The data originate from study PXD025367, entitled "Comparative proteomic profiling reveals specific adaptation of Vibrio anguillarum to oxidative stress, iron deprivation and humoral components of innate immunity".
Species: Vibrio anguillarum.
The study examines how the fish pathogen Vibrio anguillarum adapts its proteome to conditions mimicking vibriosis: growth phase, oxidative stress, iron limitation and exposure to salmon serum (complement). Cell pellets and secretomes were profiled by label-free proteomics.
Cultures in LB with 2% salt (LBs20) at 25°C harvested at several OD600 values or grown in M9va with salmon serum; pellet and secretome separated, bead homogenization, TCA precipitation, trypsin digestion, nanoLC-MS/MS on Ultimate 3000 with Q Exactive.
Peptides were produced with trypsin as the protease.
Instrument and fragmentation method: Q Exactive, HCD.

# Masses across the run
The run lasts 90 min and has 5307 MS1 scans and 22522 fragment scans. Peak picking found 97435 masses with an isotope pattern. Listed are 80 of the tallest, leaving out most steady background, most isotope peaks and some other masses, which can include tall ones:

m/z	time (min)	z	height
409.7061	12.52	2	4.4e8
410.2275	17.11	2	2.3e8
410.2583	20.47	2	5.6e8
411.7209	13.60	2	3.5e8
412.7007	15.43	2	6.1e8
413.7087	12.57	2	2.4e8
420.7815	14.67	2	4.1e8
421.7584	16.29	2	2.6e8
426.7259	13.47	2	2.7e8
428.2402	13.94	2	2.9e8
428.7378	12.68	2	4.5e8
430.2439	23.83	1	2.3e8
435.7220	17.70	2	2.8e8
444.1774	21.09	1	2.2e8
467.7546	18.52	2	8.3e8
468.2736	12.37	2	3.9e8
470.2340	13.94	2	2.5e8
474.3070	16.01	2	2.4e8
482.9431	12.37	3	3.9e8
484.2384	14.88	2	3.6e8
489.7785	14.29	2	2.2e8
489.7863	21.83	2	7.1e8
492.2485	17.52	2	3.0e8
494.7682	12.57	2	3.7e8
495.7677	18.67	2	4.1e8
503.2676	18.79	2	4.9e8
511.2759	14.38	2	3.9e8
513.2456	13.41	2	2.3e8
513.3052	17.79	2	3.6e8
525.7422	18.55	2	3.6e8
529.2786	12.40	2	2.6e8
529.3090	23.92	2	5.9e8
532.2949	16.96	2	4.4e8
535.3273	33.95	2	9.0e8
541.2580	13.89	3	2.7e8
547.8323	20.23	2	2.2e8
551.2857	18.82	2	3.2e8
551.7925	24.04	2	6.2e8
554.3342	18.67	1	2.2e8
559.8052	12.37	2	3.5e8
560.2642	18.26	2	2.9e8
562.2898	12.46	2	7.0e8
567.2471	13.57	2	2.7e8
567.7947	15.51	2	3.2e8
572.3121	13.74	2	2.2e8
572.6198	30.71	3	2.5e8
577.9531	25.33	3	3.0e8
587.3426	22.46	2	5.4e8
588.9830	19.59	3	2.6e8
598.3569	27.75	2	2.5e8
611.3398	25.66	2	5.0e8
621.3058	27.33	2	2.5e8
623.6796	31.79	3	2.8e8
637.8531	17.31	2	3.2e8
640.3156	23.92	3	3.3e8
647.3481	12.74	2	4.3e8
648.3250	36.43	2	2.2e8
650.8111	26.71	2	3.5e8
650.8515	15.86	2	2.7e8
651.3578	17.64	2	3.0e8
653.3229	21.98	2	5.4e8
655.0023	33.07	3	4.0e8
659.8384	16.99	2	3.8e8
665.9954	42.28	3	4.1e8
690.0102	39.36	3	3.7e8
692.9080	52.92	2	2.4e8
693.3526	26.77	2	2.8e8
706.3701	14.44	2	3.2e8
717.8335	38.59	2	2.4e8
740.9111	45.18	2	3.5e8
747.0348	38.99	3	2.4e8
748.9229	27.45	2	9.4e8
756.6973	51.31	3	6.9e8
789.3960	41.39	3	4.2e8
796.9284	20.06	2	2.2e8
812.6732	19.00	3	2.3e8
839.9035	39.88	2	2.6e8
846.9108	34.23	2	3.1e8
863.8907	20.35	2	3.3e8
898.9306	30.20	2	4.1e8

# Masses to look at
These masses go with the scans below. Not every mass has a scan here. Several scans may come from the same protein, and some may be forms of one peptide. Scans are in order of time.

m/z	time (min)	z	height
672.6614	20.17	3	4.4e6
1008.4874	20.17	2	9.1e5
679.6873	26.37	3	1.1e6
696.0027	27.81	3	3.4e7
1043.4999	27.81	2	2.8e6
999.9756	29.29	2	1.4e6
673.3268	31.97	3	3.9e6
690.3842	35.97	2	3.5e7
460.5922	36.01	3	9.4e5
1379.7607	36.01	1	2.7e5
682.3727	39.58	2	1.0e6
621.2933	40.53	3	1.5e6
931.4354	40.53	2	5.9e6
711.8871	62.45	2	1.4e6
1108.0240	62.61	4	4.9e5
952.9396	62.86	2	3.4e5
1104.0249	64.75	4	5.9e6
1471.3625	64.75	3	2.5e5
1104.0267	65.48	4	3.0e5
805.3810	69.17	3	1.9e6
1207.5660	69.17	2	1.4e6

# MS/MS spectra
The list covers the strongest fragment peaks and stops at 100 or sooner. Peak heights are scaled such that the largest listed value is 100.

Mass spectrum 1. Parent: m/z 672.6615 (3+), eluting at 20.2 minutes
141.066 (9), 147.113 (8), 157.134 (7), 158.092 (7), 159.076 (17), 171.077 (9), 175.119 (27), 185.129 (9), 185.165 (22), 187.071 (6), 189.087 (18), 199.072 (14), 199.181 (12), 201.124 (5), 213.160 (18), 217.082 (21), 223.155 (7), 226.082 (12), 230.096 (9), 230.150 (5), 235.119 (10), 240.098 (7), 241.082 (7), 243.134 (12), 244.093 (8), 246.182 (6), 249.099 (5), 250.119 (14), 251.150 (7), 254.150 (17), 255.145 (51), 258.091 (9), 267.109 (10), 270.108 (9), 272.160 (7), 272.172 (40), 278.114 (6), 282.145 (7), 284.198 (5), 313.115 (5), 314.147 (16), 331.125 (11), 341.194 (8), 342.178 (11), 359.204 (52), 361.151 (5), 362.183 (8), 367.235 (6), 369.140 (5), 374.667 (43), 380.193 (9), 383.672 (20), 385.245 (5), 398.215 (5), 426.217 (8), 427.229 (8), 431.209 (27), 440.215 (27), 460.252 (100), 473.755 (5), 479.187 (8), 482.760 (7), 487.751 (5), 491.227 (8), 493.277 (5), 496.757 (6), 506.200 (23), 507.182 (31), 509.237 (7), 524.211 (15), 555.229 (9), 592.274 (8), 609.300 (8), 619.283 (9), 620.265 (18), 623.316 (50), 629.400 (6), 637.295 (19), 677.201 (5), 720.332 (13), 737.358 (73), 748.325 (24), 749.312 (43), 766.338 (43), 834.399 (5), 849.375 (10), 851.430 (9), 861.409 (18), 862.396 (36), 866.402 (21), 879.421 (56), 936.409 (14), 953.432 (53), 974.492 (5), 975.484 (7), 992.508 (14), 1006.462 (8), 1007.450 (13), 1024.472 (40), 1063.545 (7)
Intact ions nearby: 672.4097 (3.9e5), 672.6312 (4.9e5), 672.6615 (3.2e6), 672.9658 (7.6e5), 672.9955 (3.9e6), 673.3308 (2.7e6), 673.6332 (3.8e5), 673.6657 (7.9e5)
Proposed peptides:
- QEEHIELIASENYTSPR | secure
Source protein: Serine hydroxymethyltransferase (glyA, A0ABD4QW97)
Assignments: 141.066 -> int(AS-H2O); 157.134 -> int(IA-CO); 158.092 -> y1-NH3; 159.076 -> int(AS); 171.077 -> int(TS-H2O); 175.119 -> y1; 185.129 -> int(IA); 189.087 -> int(TS); 199.072 -> int(SE-H2O); 217.082 -> int(SE); 223.155 -> int(HI-CO); 226.082 -> int(EN-H2O); 240.098 -> b2-H2O; 241.082 -> b2-NH3; 243.134 -> int(IE); 244.093 -> int(EN); 249.099 -> int(EH-H2O); 250.119 -> int(NY-CO); 251.150 -> int(HI); 254.150 -> int(IAS-H2O); 255.145 -> y2-NH3; 267.109 -> int(EH); 272.160 -> int(IAS); 272.172 -> y2; 278.114 -> int(NY); 313.115 -> int(SEN-H2O); 331.125 -> int(SEN); 341.194 -> y3-H2O; 342.178 -> y3-NH3; 359.204 -> y3; 362.183 -> int(EHI-H2O); 369.140 -> b3-H2O; 374.667 -> b6-H2O^2; 380.193 -> int(EHI); 383.672 -> b6^2; 385.245 -> int(LIAS); 431.209 -> b7-H2O^2; 440.215 -> b7^2; 460.252 -> y4; 487.751 -> b8-H2O^2; 493.277 -> int(HIEL); 496.757 -> b8^2; 506.200 -> b4-H2O; 507.182 -> b4-NH3; 509.237 -> int(EEHI); 524.211 -> b4; 609.300 -> a5; 619.283 -> b5-H2O; 620.265 -> b5-NH3; 623.316 -> y5; 637.295 -> b5; 720.332 -> y6-NH3; 737.358 -> y6; 748.325 -> b6-H2O; 749.312 -> b6-NH3; 766.338 -> b6; 849.375 -> y7-NH3; 851.430 -> a7; 861.409 -> b7-H2O; 862.396 -> b7-NH3; 866.402 -> y7; 879.421 -> b7; 936.409 -> y8-NH3; 953.432 -> y8; 974.492 -> b8-H2O; 975.484 -> b8-NH3; 992.508 -> b8; 1006.462 -> y9-H2O; 1007.450 -> y9-NH3; 1024.472 -> y9; 1063.545 -> b9

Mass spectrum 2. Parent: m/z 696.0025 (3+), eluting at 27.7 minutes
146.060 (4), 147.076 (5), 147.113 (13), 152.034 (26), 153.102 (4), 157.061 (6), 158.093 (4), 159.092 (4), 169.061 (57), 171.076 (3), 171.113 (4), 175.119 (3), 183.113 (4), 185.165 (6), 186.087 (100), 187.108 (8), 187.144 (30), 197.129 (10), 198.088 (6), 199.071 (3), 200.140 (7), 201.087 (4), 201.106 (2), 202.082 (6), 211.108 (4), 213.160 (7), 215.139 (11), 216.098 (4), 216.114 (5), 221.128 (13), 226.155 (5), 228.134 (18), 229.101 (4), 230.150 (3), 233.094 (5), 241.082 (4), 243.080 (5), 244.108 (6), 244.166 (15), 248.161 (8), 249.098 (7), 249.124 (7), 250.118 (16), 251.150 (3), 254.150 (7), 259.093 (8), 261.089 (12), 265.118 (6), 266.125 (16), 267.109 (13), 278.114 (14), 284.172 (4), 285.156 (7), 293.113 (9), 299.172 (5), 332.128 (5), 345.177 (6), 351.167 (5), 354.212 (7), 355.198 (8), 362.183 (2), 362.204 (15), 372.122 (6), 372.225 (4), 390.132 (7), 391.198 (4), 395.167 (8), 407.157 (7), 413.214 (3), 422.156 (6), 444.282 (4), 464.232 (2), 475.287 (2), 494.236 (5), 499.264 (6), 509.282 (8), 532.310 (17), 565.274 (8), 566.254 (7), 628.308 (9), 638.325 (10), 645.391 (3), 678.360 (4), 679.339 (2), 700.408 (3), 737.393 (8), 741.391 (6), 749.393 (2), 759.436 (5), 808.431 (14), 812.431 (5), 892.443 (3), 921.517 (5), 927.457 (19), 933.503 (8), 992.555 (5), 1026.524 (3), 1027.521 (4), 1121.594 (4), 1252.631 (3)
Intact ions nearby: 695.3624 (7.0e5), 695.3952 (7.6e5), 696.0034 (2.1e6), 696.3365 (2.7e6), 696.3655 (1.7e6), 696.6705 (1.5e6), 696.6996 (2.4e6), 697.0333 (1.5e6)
Proposed peptides:
- GQINYEEMEALAVEHQPK | secure
Source protein: Serine hydroxymethyltransferase (glyA, A0ABD4QW97)
Assignments: 147.113 -> y1; 158.093 -> a2; 169.061 -> b2-NH3; 186.087 -> b2; 226.155 -> y2-H2O; 244.166 -> y2; 299.172 -> b3; 332.128 -> int(MEA); 354.212 -> y3-H2O; 355.198 -> y3-NH3; 372.122 -> int(EEM-H2O); 372.225 -> y3; 390.132 -> int(EEM); 391.198 -> int(INY); 395.167 -> int(EHQ); 407.157 -> int(NYE); 413.214 -> b4; 422.156 -> int(YEE); 494.236 -> int(VEHQ); 509.282 -> y4; 638.325 -> y5; 737.393 -> y6; 808.431 -> y7; 921.517 -> y8; 992.555 -> y9; 1121.594 -> y10; 1252.631 -> y11
Probably mixed in: TFIHELADVQSSNIGINTK (3+, m/z 696.37): 248.161 -> y2; 249.124 -> b2; 362.204 -> y3; 475.287 -> y4; 499.264 -> b4; 532.310 -> y5; 628.308 -> b5; 645.391 -> y6; 741.391 -> b6; 759.436 -> y7; 812.431 -> b7; 927.457 -> b8; 933.503 -> y9; 1026.524 -> b9

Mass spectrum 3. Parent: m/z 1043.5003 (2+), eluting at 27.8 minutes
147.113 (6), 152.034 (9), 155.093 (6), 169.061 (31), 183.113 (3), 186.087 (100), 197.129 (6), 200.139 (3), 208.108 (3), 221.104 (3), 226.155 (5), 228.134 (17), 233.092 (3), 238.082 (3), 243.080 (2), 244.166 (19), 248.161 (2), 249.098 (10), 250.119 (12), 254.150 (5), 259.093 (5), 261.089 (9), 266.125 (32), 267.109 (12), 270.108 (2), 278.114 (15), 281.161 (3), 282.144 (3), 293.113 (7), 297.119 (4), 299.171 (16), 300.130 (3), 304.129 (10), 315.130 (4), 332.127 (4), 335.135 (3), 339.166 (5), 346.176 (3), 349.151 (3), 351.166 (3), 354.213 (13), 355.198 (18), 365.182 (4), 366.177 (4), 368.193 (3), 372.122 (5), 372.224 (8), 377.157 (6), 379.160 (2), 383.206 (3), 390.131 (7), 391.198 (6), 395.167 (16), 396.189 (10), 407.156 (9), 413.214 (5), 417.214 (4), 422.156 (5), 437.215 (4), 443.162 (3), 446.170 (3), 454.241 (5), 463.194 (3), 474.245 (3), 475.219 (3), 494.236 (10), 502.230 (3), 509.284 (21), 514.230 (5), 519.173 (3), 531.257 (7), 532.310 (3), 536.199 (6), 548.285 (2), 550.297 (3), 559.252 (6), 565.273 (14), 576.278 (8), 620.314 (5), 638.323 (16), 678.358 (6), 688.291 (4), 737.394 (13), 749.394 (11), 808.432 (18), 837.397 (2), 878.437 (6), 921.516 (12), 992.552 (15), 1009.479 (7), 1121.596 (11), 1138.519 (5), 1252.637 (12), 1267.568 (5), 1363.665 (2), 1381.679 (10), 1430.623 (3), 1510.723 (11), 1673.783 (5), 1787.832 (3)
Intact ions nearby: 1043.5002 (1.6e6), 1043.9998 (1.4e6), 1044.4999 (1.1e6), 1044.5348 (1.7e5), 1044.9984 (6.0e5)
The same neutral mass as scan 2, at another charge and at about the same time. The peaks in common include that scan's y4, y5, y6, y7, y8, y9, y10 and y11.
Proposed peptides:
- GQINYEEMEALAVEHQPK | secure
Source protein: Serine hydroxymethyltransferase (glyA, A0ABD4QW97)
Assignments: 147.113 -> y1; 169.061 -> b2-NH3; 186.087 -> b2; 200.139 -> int(IN-CO); 226.155 -> y2-H2O; 228.134 -> int(IN); 243.080 -> int(EM-H2O); 244.166 -> y2; 249.098 -> int(EH-H2O); 250.119 -> int(NY-CO); 259.093 -> int(EE); 261.089 -> int(EM); 266.125 -> int(HQ); 267.109 -> int(EH); 278.114 -> int(NY); 281.161 -> b3-H2O; 282.144 -> b3-NH3; 293.113 -> int(YE); 299.171 -> b3; 332.127 -> int(MEA); 354.213 -> y3-H2O; 355.198 -> y3-NH3; 366.177 -> int(VEH); 372.122 -> int(EEM-H2O); 372.224 -> y3; 377.157 -> int(EHQ-H2O); 390.131 -> int(EEM); 391.198 -> int(INY); 395.167 -> int(EHQ); 396.189 -> b4-NH3; 407.156 -> int(NYE); 413.214 -> b4; 422.156 -> int(YEE); 437.215 -> int(AVEH); 494.236 -> int(VEHQ); 509.284 -> y4; 519.173 -> int(EEME); 536.199 -> int(NYEE); 548.285 -> a5; 559.252 -> b5-NH3; 576.278 -> b5; 620.314 -> y5-H2O; 638.323 -> y5; 688.291 -> b6-NH3; 737.394 -> y6; 808.432 -> y7; 837.397 -> y14^2; 921.516 -> y8; 992.552 -> y9; 1121.596 -> y10; 1252.637 -> y11; 1363.665 -> y12-H2O; 1381.679 -> y12; 1510.723 -> y13; 1673.783 -> y14; 1787.832 -> y15

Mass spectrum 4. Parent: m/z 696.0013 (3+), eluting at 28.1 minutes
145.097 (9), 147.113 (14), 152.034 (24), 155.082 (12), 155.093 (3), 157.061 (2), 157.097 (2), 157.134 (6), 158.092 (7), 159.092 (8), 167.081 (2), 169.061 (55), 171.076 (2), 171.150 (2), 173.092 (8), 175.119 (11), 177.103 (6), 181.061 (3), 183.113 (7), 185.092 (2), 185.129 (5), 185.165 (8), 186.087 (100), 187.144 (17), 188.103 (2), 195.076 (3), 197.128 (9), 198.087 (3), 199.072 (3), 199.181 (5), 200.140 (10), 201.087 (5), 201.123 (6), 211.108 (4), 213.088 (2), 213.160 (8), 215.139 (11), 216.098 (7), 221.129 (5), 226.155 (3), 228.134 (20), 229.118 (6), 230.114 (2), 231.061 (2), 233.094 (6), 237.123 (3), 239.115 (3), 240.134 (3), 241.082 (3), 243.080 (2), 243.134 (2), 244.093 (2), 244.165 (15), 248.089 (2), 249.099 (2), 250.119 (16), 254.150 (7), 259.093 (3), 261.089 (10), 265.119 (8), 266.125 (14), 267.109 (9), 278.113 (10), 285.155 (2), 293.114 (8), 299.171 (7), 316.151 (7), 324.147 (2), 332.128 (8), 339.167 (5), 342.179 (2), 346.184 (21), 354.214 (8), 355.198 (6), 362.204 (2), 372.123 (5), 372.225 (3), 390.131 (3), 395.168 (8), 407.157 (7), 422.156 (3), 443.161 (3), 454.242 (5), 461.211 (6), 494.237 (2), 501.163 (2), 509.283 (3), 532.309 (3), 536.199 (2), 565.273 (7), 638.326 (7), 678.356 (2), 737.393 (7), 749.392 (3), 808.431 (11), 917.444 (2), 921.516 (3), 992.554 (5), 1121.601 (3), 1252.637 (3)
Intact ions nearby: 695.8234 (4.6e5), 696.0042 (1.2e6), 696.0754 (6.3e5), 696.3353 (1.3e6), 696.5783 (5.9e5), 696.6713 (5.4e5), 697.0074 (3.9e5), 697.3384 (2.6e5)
The same precursor as scan 2 and at about the same time. Shared peaks include scan 2's y4, y5, y6, y7, y8, y9, y10 and y11.
Proposed peptides:
- GQINYEEMEALAVEHQPK | secure
Source protein: Serine hydroxymethyltransferase (glyA, A0ABD4QW97)
Assignments: 147.113 -> y1; 158.092 -> a2; 169.061 -> b2-NH3; 186.087 -> b2; 226.155 -> y2-H2O; 244.165 -> y2; 299.171 -> b3; 332.128 -> int(MEA); 354.214 -> y3-H2O; 355.198 -> y3-NH3; 372.123 -> int(EEM-H2O); 372.225 -> y3; 390.131 -> int(EEM); 395.168 -> int(EHQ); 407.157 -> int(NYE); 422.156 -> int(YEE); 494.237 -> int(VEHQ); 509.283 -> y4; 536.199 -> int(NYEE); 638.326 -> y5; 737.393 -> y6; 808.431 -> y7; 921.516 -> y8; 992.554 -> y9; 1121.601 -> y10; 1252.637 -> y11

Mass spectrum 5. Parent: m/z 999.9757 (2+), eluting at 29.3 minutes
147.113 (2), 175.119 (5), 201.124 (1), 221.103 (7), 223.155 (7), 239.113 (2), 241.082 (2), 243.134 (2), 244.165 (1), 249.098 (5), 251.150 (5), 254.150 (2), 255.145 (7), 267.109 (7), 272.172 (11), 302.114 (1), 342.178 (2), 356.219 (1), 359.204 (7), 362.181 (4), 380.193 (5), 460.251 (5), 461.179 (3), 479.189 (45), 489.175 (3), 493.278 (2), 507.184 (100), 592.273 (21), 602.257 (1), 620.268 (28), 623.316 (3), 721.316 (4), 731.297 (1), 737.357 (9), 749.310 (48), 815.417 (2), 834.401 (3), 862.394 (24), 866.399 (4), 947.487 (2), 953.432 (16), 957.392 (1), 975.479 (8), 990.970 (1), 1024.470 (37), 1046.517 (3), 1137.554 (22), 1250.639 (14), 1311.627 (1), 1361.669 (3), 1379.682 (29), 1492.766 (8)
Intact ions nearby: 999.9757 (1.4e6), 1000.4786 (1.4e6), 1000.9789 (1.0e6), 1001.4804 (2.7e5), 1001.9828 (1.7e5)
Against scan 1, the neutral mass is about 17.03 Da lighter. Shared peaks include that scan's y2, y3, y4, y5, y6, y7, y8 and y9. Shifted by that mass: scan 1's b4 to 507.184, b5 to 620.268, b6 to 749.310, b7 to 862.394, b8 to 975.479.
Proposed peptides:
- (-17.03)-QEEHIELIASENYTSPR | secure
Source protein: Serine hydroxymethyltransferase (glyA, A0ABD4QW97)
Assignments: 175.119 -> y1; 223.155 -> int(HI-CO); 239.113 -> int(EH-CO); 241.082 -> b2; 243.134 -> int(IE); 249.098 -> int(EH-H2O); 251.150 -> int(HI); 255.145 -> y2-NH3; 267.109 -> int(EH); 272.172 -> y2; 342.178 -> y3-NH3; 356.219 -> int(IEL); 359.204 -> y3; 362.181 -> int(EHI-H2O); 380.193 -> int(EHI); 460.251 -> y4; 479.189 -> a4; 489.175 -> b4-H2O; 493.278 -> int(HIEL); 507.184 -> b4; 592.273 -> a5; 602.257 -> b5-H2O; 620.268 -> b5; 623.316 -> y5; 721.316 -> a6; 731.297 -> b6-H2O; 737.357 -> y6; 749.310 -> b6; 815.417 -> y14^2; 834.401 -> a7; 862.394 -> b7; 866.399 -> y7; 947.487 -> a8; 953.432 -> y8; 975.479 -> b8; 990.970 -> precursor-H2O^2; 1024.470 -> y9; 1046.517 -> b9; 1137.554 -> y10; 1250.639 -> y11; 1361.669 -> y12-H2O; 1379.682 -> y12; 1492.766 -> y13

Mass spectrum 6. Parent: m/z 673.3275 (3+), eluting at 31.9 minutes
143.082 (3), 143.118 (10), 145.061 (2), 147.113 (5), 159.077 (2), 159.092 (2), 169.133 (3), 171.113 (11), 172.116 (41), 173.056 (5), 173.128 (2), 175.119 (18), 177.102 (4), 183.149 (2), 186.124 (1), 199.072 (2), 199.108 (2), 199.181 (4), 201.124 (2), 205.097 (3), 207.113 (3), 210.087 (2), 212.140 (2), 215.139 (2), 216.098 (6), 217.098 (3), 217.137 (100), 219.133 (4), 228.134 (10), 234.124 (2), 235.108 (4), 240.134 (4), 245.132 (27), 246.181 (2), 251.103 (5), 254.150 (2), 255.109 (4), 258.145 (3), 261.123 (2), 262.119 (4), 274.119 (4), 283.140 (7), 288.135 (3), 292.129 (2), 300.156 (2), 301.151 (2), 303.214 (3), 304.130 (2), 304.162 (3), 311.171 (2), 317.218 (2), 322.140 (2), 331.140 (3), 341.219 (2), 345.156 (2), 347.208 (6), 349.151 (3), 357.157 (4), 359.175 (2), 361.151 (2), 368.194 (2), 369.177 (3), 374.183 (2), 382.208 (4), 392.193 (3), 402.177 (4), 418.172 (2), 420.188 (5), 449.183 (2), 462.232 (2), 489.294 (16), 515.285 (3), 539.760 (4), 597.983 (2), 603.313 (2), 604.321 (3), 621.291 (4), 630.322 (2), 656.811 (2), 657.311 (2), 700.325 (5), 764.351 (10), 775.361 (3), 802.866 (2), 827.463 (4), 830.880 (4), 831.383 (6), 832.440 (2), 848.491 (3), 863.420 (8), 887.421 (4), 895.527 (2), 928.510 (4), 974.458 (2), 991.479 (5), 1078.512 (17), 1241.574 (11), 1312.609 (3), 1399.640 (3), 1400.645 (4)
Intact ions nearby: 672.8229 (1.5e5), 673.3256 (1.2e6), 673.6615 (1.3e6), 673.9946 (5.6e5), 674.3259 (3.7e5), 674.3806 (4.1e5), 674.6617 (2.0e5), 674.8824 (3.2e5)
Proposed peptides:
- MIIGGFSAYSQVC(+57.02)DWKR | secure
Source protein: Serine hydroxymethyltransferase (glyA, A0ABD4QW97)
Assignments: 143.118 -> int(IG-CO); 159.077 -> int(SA); 159.092 -> Imm-W; 171.113 -> int(IG); 175.119 -> y1; 177.102 -> int(GF-CO); 205.097 -> int(GF); 207.113 -> int(FS-CO); 216.098 -> int(SQ); 217.098 -> int(FS-H2O); 217.137 -> a2; 228.134 -> int(QV); 235.108 -> int(FS); 245.132 -> b2; 251.103 -> int(YS); 262.119 -> int(GGF); 274.119 -> int(GFS-H2O); 292.129 -> int(GFS); 303.214 -> y2; 304.130 -> int(SAY-H2O); 322.140 -> int(SAY); 341.219 -> int(IIGG); 349.151 -> int(GGFS); 489.294 -> y3; 539.760 -> y8^2; 604.321 -> y4; 621.291 -> y9^2; 656.811 -> y10^2; 657.311 -> y10^2 13C; 700.325 -> y11^2; 764.351 -> y5; 830.880 -> y14^2; 831.383 -> y14^2 13C; 863.420 -> y6; 887.421 -> y15^2; 974.458 -> y7-NH3; 991.479 -> y7; 1078.512 -> y8; 1241.574 -> y9; 1312.609 -> y10; 1399.640 -> y11; 1400.645 -> y11 13C

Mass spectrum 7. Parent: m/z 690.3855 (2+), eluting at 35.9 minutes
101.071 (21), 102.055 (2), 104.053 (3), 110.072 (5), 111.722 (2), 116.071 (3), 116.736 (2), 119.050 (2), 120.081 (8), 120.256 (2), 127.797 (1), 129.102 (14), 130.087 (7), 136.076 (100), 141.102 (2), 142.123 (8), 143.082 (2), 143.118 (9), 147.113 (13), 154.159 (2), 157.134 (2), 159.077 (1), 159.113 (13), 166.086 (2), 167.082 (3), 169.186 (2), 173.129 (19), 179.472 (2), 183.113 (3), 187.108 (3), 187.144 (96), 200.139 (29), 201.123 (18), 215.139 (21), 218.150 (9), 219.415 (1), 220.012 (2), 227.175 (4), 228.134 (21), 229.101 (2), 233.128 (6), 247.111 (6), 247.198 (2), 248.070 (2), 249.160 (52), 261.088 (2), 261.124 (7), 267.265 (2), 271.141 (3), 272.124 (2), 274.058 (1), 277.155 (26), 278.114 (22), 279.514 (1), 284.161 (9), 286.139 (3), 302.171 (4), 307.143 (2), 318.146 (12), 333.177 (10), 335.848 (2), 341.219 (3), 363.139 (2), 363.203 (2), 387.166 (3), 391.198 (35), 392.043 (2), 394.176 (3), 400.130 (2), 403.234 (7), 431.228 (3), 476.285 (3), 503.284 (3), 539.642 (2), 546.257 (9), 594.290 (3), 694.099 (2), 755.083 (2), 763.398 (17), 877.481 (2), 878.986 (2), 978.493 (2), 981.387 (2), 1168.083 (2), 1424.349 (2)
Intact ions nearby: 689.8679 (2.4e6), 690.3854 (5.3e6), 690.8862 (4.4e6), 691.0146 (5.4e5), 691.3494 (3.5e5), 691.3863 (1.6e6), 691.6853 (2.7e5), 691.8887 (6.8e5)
Proposed peptides:
- LYNIIPYGIDAK | secure
Source protein: Serine hydroxymethyltransferase (glyA, A0ABD4QW97)
Assignments: 129.102 -> y1-H2O; 130.087 -> y1-NH3; 136.076 -> Imm-Y; 147.113 -> y1; 200.139 -> y2-H2O; 201.123 -> y2-NH3; 218.150 -> y2; 249.160 -> a2; 277.155 -> b2; 286.139 -> int(GID); 318.146 -> int(PYG); 333.177 -> y3; 341.219 -> int(NII); 363.203 -> a3; 391.198 -> b3; 431.228 -> int(IPYG); 503.284 -> y5; 546.257 -> int(PYGID); 763.398 -> y7; 877.481 -> b7

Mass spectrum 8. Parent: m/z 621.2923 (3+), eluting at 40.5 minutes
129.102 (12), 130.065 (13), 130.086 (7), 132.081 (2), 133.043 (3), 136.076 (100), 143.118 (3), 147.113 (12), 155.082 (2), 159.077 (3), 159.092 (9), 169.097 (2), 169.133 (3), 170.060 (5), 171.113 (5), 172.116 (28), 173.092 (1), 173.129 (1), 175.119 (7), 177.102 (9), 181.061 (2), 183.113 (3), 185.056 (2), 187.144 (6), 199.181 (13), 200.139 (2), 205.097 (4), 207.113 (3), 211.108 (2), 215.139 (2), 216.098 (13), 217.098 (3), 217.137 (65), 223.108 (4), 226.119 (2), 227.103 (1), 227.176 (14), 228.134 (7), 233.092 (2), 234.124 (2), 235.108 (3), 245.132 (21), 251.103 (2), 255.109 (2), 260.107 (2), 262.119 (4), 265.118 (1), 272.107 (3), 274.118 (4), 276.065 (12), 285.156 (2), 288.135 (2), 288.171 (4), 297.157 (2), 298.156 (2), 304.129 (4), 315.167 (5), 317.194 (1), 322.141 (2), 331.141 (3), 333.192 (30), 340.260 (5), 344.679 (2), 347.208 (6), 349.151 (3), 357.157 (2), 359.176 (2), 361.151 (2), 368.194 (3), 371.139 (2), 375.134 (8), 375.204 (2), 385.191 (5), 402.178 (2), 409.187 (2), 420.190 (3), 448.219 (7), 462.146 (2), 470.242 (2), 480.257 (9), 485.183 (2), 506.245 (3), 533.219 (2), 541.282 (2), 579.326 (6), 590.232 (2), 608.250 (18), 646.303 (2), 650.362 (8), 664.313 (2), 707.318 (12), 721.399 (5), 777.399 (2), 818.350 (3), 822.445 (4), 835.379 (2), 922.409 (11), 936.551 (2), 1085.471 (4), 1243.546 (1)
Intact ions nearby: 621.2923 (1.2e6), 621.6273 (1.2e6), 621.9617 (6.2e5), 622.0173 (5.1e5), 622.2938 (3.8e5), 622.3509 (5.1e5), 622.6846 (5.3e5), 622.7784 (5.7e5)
Against scan 6, this peptide measures about 156.11 Da lighter. The peaks in common include that scan's b2. Moved by the same mass: scan 6's y2 to 147.113 (y1 here), y3 to 333.192 (y2 here), y4 to 448.219 (y3 here), y5 to 608.250 (y4 here), y6 to 707.318 (y5 here).
Proposed peptides:
- MIIGGFSAYSQVC(+57.02)DWK | secure
Source protein: Serine hydroxymethyltransferase (glyA, A0ABD4QW97)
Assignments: 129.102 -> y1-H2O; 130.086 -> y1-NH3; 133.043 -> Imm-C(cam); 136.076 -> Imm-Y; 143.118 -> int(IG-CO); 147.113 -> y1; 159.077 -> int(SA); 159.092 -> Imm-W; 171.113 -> int(IG); 177.102 -> int(GF-CO); 200.139 -> int(QV-CO); 205.097 -> int(GF); 207.113 -> int(FS-CO); 216.098 -> y3-NH3^2; 217.098 -> int(FS-H2O); 217.137 -> a2; 223.108 -> int(YS-CO); 228.134 -> int(QV); 233.092 -> int(YS-H2O); 235.108 -> int(FS); 245.132 -> b2; 251.103 -> int(YS); 260.107 -> int(VC(+57.02)); 262.119 -> int(GGF); 276.065 -> int(C(+57.02)D); 297.157 -> int(SQV-H2O); 304.129 -> int(SAY-H2O); 315.167 -> int(SQV); 322.141 -> int(SAY); 333.192 -> y2; 349.151 -> int(GGFS); 375.134 -> int(VC(+57.02)D); 375.204 -> int(IGGF); 409.187 -> y6-H2O^2; 448.219 -> y3; 462.146 -> int(C(+57.02)DW); 608.250 -> y4; 707.318 -> y5; 777.399 -> b8; 818.350 -> y6-NH3; 835.379 -> y6; 922.409 -> y7; 1085.471 -> y8; 1243.546 -> y10
Probably mixed in: LLILGSGPAGYTAAVYAAR (3+, m/z 622.02): 175.119 -> y1; 227.176 -> b2; 317.194 -> y3; 340.260 -> b3; 480.257 -> y4; 579.326 -> y5; 650.362 -> y6; 721.399 -> y7; 822.445 -> y8

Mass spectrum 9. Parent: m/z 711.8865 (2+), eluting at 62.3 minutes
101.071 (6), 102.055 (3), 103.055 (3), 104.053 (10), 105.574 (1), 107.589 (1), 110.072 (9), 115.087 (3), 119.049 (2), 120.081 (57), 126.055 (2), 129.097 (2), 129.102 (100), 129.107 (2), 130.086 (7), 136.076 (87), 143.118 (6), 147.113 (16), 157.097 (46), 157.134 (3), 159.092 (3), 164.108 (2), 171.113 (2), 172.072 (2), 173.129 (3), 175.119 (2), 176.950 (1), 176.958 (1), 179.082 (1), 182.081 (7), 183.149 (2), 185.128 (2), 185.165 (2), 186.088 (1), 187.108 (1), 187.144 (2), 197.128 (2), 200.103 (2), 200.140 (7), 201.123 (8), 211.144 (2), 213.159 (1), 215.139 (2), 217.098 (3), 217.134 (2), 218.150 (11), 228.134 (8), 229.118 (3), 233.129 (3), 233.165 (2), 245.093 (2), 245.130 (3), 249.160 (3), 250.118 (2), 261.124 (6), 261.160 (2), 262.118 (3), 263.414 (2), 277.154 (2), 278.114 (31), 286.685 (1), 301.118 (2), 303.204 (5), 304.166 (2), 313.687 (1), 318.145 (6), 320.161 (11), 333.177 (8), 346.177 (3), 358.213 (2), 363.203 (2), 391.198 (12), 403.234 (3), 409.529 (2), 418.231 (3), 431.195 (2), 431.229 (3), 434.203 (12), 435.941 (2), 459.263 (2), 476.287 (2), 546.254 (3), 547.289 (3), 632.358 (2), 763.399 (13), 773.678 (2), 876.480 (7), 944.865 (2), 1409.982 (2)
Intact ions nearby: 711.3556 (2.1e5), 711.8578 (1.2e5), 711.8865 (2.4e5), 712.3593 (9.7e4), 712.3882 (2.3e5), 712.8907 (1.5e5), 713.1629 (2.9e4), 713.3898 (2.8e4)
Against scan 7, the neutral mass is about 43.00 Da heavier. The peaks in common include scan 7's y1, y2, y3 and y7. Shifted by that mass: scan 7's b2 to 320.161, b3 to 434.203.
Proposed peptides:
- (+43.01)-LYNIIPYGIDAK | probable
Source protein: Serine hydroxymethyltransferase (glyA, A0ABD4QW97)
Assignments: 129.102 -> a1; 130.086 -> y1-NH3; 136.076 -> Imm-Y; 143.118 -> int(GI-CO); 147.113 -> y1; 157.097 -> b1; 171.113 -> int(GI); 183.149 -> int(IP-CO); 200.140 -> y2-H2O; 201.123 -> y2-NH3; 211.144 -> int(IP); 218.150 -> y2; 228.134 -> int(NI); 229.118 -> int(ID); 233.129 -> int(PY-CO); 250.118 -> int(YN-CO); 261.124 -> int(PY); 278.114 -> int(YN); 318.145 -> int(PYG); 320.161 -> b2; 333.177 -> y3; 391.198 -> int(YNI); 431.229 -> int(IPYG); 434.203 -> b3; 546.254 -> int(PYGID); 547.289 -> b4; 763.399 -> y7; 876.480 -> y8

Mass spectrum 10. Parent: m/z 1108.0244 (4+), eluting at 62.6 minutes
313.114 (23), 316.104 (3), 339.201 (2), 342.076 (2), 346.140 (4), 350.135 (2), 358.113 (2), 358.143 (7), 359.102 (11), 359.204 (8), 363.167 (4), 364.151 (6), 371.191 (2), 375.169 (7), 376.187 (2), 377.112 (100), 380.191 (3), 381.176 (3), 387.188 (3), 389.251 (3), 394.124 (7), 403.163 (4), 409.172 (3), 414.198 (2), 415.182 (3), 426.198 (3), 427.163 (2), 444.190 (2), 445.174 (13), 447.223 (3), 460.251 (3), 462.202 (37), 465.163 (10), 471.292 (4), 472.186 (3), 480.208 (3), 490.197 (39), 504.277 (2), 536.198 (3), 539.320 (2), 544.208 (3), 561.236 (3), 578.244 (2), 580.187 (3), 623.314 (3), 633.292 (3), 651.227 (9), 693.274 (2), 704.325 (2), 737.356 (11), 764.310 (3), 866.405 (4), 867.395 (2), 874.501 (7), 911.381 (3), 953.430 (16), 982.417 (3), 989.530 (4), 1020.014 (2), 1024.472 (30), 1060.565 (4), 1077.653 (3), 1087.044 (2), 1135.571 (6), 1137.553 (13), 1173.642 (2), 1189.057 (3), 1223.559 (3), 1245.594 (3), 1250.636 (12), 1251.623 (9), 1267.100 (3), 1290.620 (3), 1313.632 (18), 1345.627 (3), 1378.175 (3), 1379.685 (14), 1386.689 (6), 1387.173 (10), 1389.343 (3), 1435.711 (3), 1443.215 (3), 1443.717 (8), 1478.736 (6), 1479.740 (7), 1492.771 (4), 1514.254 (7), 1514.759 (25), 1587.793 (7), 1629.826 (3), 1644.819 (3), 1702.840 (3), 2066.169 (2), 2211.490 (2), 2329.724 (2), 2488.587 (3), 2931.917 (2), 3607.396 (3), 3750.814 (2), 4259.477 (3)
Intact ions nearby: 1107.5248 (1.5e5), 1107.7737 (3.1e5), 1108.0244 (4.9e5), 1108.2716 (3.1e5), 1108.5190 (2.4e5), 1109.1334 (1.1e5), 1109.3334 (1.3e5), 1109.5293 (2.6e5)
Proposed peptides:
- DM(+15.99)NIADYDADLFAAIQEETLRQEEHIELIASENYTSPR with an M+2 precursor | secure
Source protein: Serine hydroxymethyltransferase (glyA, A0ABD4QW97)
Assignments: 313.114 -> b3-CH4SO; 350.135 -> int(ADY); 359.102 -> b3-H2O; 359.204 -> y3; 371.191 -> int(IQE); 375.169 -> int(M(+15.99)NI); 376.187 -> int(DLF); 377.112 -> b3; 380.191 -> int(EHI); 394.124 -> int(DYD); 414.198 -> int(NIAD); 415.182 -> int(DADL); 426.198 -> b4-CH4SO; 447.223 -> int(ADLF); 460.251 -> y4; 462.202 -> a4; 465.163 -> int(ADYD); 472.186 -> b4-H2O; 490.197 -> b4; 544.208 -> b5-NH3; 561.236 -> b5; 623.314 -> y5; 737.356 -> y6; 866.405 -> y7; 953.430 -> y8; 1024.472 -> y9; 1137.553 -> y10; 1250.636 -> y11; 1313.632 -> y22-H2O^2; 1378.175 -> y23-NH3^2; 1379.685 -> y12; 1386.689 -> y23^2; 1443.215 -> y24^2; 1443.717 -> y24^2 13C; 1478.736 -> y25^2; 1492.771 -> y13; 1514.254 -> y26^2; 1514.759 -> y26^2 13C; 1587.793 -> y27^2; 1629.826 -> y14

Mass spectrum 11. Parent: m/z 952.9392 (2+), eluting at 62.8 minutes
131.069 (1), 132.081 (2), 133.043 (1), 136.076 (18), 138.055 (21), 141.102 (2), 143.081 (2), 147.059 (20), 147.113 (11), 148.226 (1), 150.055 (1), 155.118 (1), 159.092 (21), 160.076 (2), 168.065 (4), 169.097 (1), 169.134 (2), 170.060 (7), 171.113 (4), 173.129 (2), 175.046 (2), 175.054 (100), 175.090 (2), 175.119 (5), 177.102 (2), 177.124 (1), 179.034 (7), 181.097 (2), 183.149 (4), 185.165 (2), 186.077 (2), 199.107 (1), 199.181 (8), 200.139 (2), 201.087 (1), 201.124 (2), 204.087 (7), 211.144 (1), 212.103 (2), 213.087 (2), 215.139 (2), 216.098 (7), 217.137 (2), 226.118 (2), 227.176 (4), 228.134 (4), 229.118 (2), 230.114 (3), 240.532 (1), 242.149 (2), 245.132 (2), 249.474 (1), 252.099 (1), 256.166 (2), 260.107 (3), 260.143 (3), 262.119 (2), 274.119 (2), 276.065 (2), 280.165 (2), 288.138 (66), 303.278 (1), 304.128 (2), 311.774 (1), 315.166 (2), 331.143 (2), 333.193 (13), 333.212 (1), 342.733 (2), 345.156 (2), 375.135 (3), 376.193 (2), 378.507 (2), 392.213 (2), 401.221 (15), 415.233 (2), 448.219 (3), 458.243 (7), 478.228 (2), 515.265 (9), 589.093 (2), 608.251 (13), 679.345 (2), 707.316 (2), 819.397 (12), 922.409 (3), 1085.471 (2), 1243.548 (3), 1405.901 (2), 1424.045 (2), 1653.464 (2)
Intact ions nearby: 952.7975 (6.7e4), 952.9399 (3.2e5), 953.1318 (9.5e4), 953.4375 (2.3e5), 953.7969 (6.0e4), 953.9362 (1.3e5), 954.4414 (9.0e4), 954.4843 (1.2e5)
Relative to scan 8, the neutral mass is about 43.01 Da heavier. Shared peaks include that scan's y1, y2, y3, y4, y5, y7, y8 and y10. Shifted by that mass: scan 8's b2 to 288.138.
Proposed peptides:
- (+43.01)-MIIGGFSAYSQVC(+57.02)DWK | probable
Source protein: Serine hydroxymethyltransferase (glyA, A0ABD4QW97)
Assignments: 133.043 -> Imm-C(cam); 136.076 -> Imm-Y; 147.059 -> a1; 147.113 -> y1; 159.092 -> Imm-W; 171.113 -> int(IG); 175.054 -> b1; 199.181 -> int(II-CO); 200.139 -> int(QV-CO); 216.098 -> int(SQ); 227.176 -> int(II); 228.134 -> int(QV); 260.107 -> int(VC(+57.02)); 260.143 -> a2; 262.119 -> int(GGF); 276.065 -> int(C(+57.02)D); 288.138 -> b2; 315.166 -> int(SQV); 333.193 -> y2; 375.135 -> int(VC(+57.02)D); 401.221 -> b3; 448.219 -> y3; 458.243 -> b4; 478.228 -> int(YSQV); 515.265 -> b5; 608.251 -> y4; 707.316 -> y5; 922.409 -> y7; 1085.471 -> y8; 1243.548 -> y10

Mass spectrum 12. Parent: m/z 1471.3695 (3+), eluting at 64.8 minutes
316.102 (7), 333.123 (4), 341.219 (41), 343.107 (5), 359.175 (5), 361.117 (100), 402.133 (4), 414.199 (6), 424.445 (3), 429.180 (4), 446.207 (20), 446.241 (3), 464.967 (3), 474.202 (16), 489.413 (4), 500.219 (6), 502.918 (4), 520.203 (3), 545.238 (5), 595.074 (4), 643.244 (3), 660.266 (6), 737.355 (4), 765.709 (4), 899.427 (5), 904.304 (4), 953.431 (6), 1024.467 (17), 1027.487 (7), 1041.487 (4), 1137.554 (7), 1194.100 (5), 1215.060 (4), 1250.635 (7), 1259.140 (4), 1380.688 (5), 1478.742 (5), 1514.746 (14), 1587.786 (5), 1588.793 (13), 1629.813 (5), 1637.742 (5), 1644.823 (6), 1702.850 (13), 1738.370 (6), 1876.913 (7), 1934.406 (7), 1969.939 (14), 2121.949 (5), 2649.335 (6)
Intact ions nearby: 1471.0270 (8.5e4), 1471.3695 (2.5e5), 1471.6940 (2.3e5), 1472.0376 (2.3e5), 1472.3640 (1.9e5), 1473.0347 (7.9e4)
Compared with scan 1, this peptide measures about 2396.12 Da heavier. The peaks in common include scan 1's y6, y8 and y9.
Proposed peptides:
- DMNIADYDADLFAAIQEETLRQ(+0.98)EEHIELIASENYTSPR | favoured
- DMNIADYDADLFAAIQ(+0.98)EETLRQEEHIELIASENYTSPR | outside chance
Too few site-determining ions to place the modification firmly.
Source protein: Serine hydroxymethyltransferase (glyA, A0ABD4QW97), if the peptide is right
Assignments for the first candidate: 333.123 -> a3; 343.107 -> b3-H2O; 359.175 -> int(MNI); 361.117 -> b3; 414.199 -> int(NIAD); 446.207 -> a4; 474.202 -> b4; 545.238 -> b5; 643.244 -> b6-NH3; 660.266 -> b6; 737.355 -> y6; 953.431 -> y8; 1024.467 -> y9; 1137.554 -> y10; 1194.100 -> y20^2; 1250.635 -> y11; 1514.746 -> y26^2; 1629.813 -> y14; 1644.823 -> y28^2; 1876.913 -> y32^2; 1934.406 -> y33^2; 1969.939 -> y34^2

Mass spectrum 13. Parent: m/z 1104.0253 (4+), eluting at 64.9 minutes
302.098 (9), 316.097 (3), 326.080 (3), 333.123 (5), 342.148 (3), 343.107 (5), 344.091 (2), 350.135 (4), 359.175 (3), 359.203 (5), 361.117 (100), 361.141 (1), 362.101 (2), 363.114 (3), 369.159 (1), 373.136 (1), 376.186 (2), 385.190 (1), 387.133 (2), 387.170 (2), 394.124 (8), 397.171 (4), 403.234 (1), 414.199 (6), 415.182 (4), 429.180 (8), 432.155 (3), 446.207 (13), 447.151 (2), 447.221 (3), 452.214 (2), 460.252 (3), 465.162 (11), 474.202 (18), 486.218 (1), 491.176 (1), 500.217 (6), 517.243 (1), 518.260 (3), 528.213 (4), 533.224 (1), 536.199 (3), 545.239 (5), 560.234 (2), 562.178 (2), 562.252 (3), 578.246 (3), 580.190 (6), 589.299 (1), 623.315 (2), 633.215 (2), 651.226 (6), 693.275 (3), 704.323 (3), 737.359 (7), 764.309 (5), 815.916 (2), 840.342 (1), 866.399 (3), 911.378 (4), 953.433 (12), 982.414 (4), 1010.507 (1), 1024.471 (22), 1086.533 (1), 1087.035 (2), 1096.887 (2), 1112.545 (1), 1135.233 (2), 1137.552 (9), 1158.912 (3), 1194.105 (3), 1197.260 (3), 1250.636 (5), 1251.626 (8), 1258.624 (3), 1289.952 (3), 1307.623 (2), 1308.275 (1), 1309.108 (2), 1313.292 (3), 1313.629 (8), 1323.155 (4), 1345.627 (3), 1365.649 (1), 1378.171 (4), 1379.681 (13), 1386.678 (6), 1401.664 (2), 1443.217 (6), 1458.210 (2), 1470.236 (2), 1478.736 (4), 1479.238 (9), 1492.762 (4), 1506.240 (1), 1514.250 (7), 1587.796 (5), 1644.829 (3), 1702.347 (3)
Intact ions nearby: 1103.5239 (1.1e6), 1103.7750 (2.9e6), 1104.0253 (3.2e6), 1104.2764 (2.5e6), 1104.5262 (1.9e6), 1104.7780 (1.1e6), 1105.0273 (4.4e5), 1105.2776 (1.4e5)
Proposed peptides:
- DMNIADYDADLFAAIQEETLRQEEHIELIASENYTSPR with an M+2 precursor | secure
Source protein: Serine hydroxymethyltransferase (glyA, A0ABD4QW97)
Assignments: 302.098 -> int(DAD); 333.123 -> a3; 343.107 -> b3-H2O; 344.091 -> b3-NH3; 350.135 -> int(ADY); 359.175 -> int(MNI); 359.203 -> y3; 361.117 -> b3; 376.186 -> int(DLF); 394.124 -> int(DYD); 403.234 -> int(LFAA); 414.199 -> int(NIAD); 415.182 -> int(DADL); 446.207 -> a4; 447.221 -> int(ADLF); 460.252 -> y4; 465.162 -> int(ADYD); 474.202 -> b4; 517.243 -> a5; 528.213 -> b5-NH3; 545.239 -> b5; 623.315 -> y5; 737.359 -> y6; 866.399 -> y7; 953.433 -> y8; 1024.471 -> y9; 1086.533 -> y18^2; 1087.035 -> y18^2 13C; 1137.552 -> y10; 1250.636 -> y11; 1313.292 -> y34^3; 1313.629 -> y22-H2O^2; 1378.171 -> y23-NH3^2; 1379.681 -> y12; 1386.678 -> y23^2; 1443.217 -> y24^2; 1478.736 -> y25^2; 1479.238 -> y25^2 13C; 1492.762 -> y13; 1514.250 -> y26^2; 1587.796 -> y27^2

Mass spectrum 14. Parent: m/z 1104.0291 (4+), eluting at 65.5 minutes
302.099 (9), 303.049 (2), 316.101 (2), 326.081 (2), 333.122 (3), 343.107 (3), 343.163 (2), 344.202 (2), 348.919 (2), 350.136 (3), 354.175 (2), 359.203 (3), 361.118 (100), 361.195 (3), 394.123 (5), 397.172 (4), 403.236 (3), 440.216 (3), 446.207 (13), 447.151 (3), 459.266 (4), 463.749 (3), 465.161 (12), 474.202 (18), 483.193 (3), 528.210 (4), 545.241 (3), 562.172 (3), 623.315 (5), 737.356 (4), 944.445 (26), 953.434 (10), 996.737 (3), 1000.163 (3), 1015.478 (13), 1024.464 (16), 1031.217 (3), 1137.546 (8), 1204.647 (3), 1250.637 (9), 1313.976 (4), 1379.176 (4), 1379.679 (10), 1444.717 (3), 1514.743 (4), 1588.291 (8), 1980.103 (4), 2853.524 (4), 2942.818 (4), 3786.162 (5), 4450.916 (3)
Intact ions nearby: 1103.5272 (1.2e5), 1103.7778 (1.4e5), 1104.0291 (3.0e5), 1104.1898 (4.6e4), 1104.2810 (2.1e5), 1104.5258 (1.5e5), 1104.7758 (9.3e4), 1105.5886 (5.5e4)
Proposed peptides:
- DMNIADYDADLFAAIQEETLRQ(+0.98)EEHIELIASENYTSPR with an M+1 precursor | outside chance
- DMNIADYDADLFAAIQ(+0.98)EETLRQEEHIELIASENYTSPR with an M+1 precursor | outside chance
- DMNIADYDADLFAAIQEETLRQEEHIELIASENYTSPR with an M+2 precursor | outside chance
A deamidated peptide is hard to tell from a heavier isotope of the unmodified one.
Source protein: Serine hydroxymethyltransferase (glyA, A0ABD4QW97)
Assignments for the first candidate: 302.099 -> int(DAD); 333.122 -> a3; 343.107 -> b3-H2O; 350.136 -> int(ADY); 359.203 -> y3; 361.118 -> b3; 394.123 -> int(DYD); 403.236 -> int(LFAA); 446.207 -> a4; 465.161 -> int(ADYD); 474.202 -> b4; 528.210 -> b5-NH3; 545.241 -> b5; 623.315 -> y5; 737.356 -> y6; 953.434 -> y8; 1024.464 -> y9; 1137.546 -> y10; 1250.637 -> y11; 1379.679 -> y12; 1514.743 -> y26^2; 1588.291 -> y27^2

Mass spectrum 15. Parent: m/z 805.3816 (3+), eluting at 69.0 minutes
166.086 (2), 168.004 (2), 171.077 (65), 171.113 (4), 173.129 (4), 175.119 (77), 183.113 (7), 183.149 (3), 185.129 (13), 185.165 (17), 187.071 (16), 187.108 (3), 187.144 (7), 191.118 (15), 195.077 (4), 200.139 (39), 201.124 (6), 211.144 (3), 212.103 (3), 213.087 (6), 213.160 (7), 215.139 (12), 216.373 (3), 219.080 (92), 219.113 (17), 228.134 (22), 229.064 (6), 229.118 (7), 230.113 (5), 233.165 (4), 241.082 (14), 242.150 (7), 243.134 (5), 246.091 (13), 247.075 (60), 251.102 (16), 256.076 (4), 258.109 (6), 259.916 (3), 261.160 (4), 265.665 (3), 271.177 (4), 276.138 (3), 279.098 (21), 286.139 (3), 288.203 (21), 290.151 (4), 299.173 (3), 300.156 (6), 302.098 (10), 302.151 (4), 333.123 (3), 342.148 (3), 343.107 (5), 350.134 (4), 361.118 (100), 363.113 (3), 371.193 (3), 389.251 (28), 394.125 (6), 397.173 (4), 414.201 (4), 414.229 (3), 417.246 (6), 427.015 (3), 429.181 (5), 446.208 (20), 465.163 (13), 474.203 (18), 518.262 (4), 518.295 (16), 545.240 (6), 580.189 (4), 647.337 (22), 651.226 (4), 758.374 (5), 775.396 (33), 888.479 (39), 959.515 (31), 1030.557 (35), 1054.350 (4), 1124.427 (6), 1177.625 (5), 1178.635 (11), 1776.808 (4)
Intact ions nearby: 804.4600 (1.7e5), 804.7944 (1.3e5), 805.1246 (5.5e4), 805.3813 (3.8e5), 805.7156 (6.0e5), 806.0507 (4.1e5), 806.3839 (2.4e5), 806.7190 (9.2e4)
Proposed peptides:
- DMNIADYDADLFAAIQEETLR | secure
Source protein: Serine hydroxymethyltransferase (glyA, A0ABD4QW97)
Assignments: 175.119 -> y1; 185.129 -> int(IA); 187.071 -> int(AD); 187.144 -> int(TL-CO); 191.118 -> int(FA-CO); 200.139 -> int(NI-CO); 201.124 -> int(DL-CO); 215.139 -> int(TL); 219.080 -> a2; 219.113 -> int(FA); 228.134 -> int(NI); 229.064 -> b2-H2O; 229.118 -> int(DL); 230.113 -> int(QE-CO); 233.165 -> int(LF-CO); 242.150 -> int(IQ); 246.091 -> int(MN); 247.075 -> b2; 251.102 -> int(DY-CO); 258.109 -> int(QE); 261.160 -> int(LF); 271.177 -> y2-NH3; 279.098 -> int(DY); 288.203 -> y2; 290.151 -> int(FAA); 299.173 -> int(NIA); 300.156 -> int(IAD); 302.098 -> int(DAD); 333.123 -> a3; 343.107 -> b3-H2O; 350.134 -> int(ADY); 361.118 -> b3; 371.193 -> int(IQE); 389.251 -> y3; 394.125 -> int(DYD); 414.201 -> int(NIAD); 446.208 -> a4; 465.163 -> int(ADYD); 474.203 -> b4; 518.295 -> y4; 545.240 -> b5; 647.337 -> y5; 758.374 -> y6-NH3; 775.396 -> y6; 888.479 -> y7; 959.515 -> y8; 1030.557 -> y9; 1124.427 -> b10; 1177.625 -> y10

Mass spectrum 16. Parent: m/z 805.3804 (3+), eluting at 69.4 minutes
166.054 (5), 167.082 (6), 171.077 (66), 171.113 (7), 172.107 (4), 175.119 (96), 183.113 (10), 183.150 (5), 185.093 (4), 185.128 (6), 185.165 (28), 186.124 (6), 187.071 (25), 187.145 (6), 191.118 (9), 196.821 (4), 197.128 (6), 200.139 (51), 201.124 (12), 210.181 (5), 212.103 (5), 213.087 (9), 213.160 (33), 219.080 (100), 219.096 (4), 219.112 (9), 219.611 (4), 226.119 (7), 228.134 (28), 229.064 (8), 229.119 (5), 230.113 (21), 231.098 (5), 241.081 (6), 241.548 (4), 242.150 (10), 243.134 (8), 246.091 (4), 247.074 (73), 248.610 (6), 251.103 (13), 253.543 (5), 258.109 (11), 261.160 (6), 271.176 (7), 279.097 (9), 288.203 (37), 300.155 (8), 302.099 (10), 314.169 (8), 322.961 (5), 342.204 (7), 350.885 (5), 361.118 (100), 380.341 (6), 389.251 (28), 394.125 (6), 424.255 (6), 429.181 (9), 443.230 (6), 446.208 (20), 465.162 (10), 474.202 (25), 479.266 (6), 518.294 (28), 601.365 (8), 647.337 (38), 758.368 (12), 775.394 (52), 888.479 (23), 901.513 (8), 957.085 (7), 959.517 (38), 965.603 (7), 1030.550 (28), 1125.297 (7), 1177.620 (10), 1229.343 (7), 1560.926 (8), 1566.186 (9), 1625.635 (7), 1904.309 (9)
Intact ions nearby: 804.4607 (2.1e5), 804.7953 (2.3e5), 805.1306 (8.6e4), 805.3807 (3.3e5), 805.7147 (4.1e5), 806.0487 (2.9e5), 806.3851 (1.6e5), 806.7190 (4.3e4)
Same precursor as scan 15 and at about the same time. Recurring here: scan 15's y3, y4, y5, y6, y7, y8, y9 and y10.
Proposed peptides:
- DMNIADYDADLFAAIQEETLR | secure
Source protein: Serine hydroxymethyltransferase (glyA, A0ABD4QW97)
Assignments: 175.119 -> y1; 185.128 -> int(IA); 186.124 -> y3-H2O^2; 187.071 -> int(AD); 191.118 -> int(FA-CO); 200.139 -> int(NI-CO); 201.124 -> int(DL-CO); 213.087 -> int(ET-H2O); 219.080 -> a2; 219.112 -> int(FA); 228.134 -> int(NI); 229.064 -> b2-H2O; 229.119 -> int(DL); 230.113 -> int(QE-CO); 231.098 -> int(ET); 242.150 -> int(IQ); 246.091 -> int(MN); 247.074 -> b2; 251.103 -> int(DY-CO); 258.109 -> int(QE); 261.160 -> int(LF); 271.176 -> y2-NH3; 279.097 -> int(DY); 288.203 -> y2; 300.155 -> int(IAD); 302.099 -> int(DAD); 361.118 -> b3; 389.251 -> y3; 394.125 -> int(DYD); 446.208 -> a4; 465.162 -> int(ADYD); 474.202 -> b4; 518.294 -> y4; 647.337 -> y5; 758.368 -> y6-NH3; 775.394 -> y6; 888.479 -> y7; 959.517 -> y8; 1030.550 -> y9; 1177.620 -> y10

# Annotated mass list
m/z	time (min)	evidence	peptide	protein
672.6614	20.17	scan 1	QEEHIELIASENYTSPR	glyA
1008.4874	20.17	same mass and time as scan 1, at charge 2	QEEHIELIASENYTSPR	glyA
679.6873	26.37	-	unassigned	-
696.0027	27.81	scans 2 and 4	GQINYEEMEALAVEHQPK	glyA
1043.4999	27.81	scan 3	GQINYEEMEALAVEHQPK	glyA
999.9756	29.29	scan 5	(-17.03)-QEEHIELIASENYTSPR	glyA
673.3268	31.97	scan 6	MIIGGFSAYSQVC(+57.02)DWKR	glyA
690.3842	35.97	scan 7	LYNIIPYGIDAK	glyA
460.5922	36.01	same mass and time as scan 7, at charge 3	LYNIIPYGIDAK	glyA
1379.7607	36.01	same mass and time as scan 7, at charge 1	LYNIIPYGIDAK	glyA
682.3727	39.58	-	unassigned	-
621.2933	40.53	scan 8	MIIGGFSAYSQVC(+57.02)DWK	glyA
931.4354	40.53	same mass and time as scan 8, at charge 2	MIIGGFSAYSQVC(+57.02)DWK	glyA
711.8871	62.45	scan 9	(+43.01)-LYNIIPYGIDAK	glyA
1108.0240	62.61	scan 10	DM(+15.99)NIADYDADLFAAIQEETLRQEEHIELIASENYTSPR with an M+2 precursor	glyA
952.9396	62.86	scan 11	(+43.01)-MIIGGFSAYSQVC(+57.02)DWK	glyA
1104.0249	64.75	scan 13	DMNIADYDADLFAAIQEETLRQEEHIELIASENYTSPR with an M+2 precursor	glyA
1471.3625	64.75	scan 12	DMNIADYDADLFAAIQEETLRQ(+0.98)EEHIELIASENYTSPR (uncertain)	glyA, if the peptide is right
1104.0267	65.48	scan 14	DMNIADYDADLFAAIQEETLRQ(+0.98)EEHIELIASENYTSPR with an M+1 precursor (uncertain)	glyA
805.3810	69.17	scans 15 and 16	DMNIADYDADLFAAIQEETLR	glyA
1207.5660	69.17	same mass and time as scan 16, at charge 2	DMNIADYDADLFAAIQEETLR	glyA

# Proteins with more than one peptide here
- Scans 1, 2, 3, 4, 5, 6, 7, 8, 9, 10, 11, 13, 14, 15 and 16: 7 peptides of Serine hydroxymethyltransferase (glyA, A0ABD4QW97). These scans cover residues 5-42 and 139-185 of its 416 residues. Scan 12 may belong here too.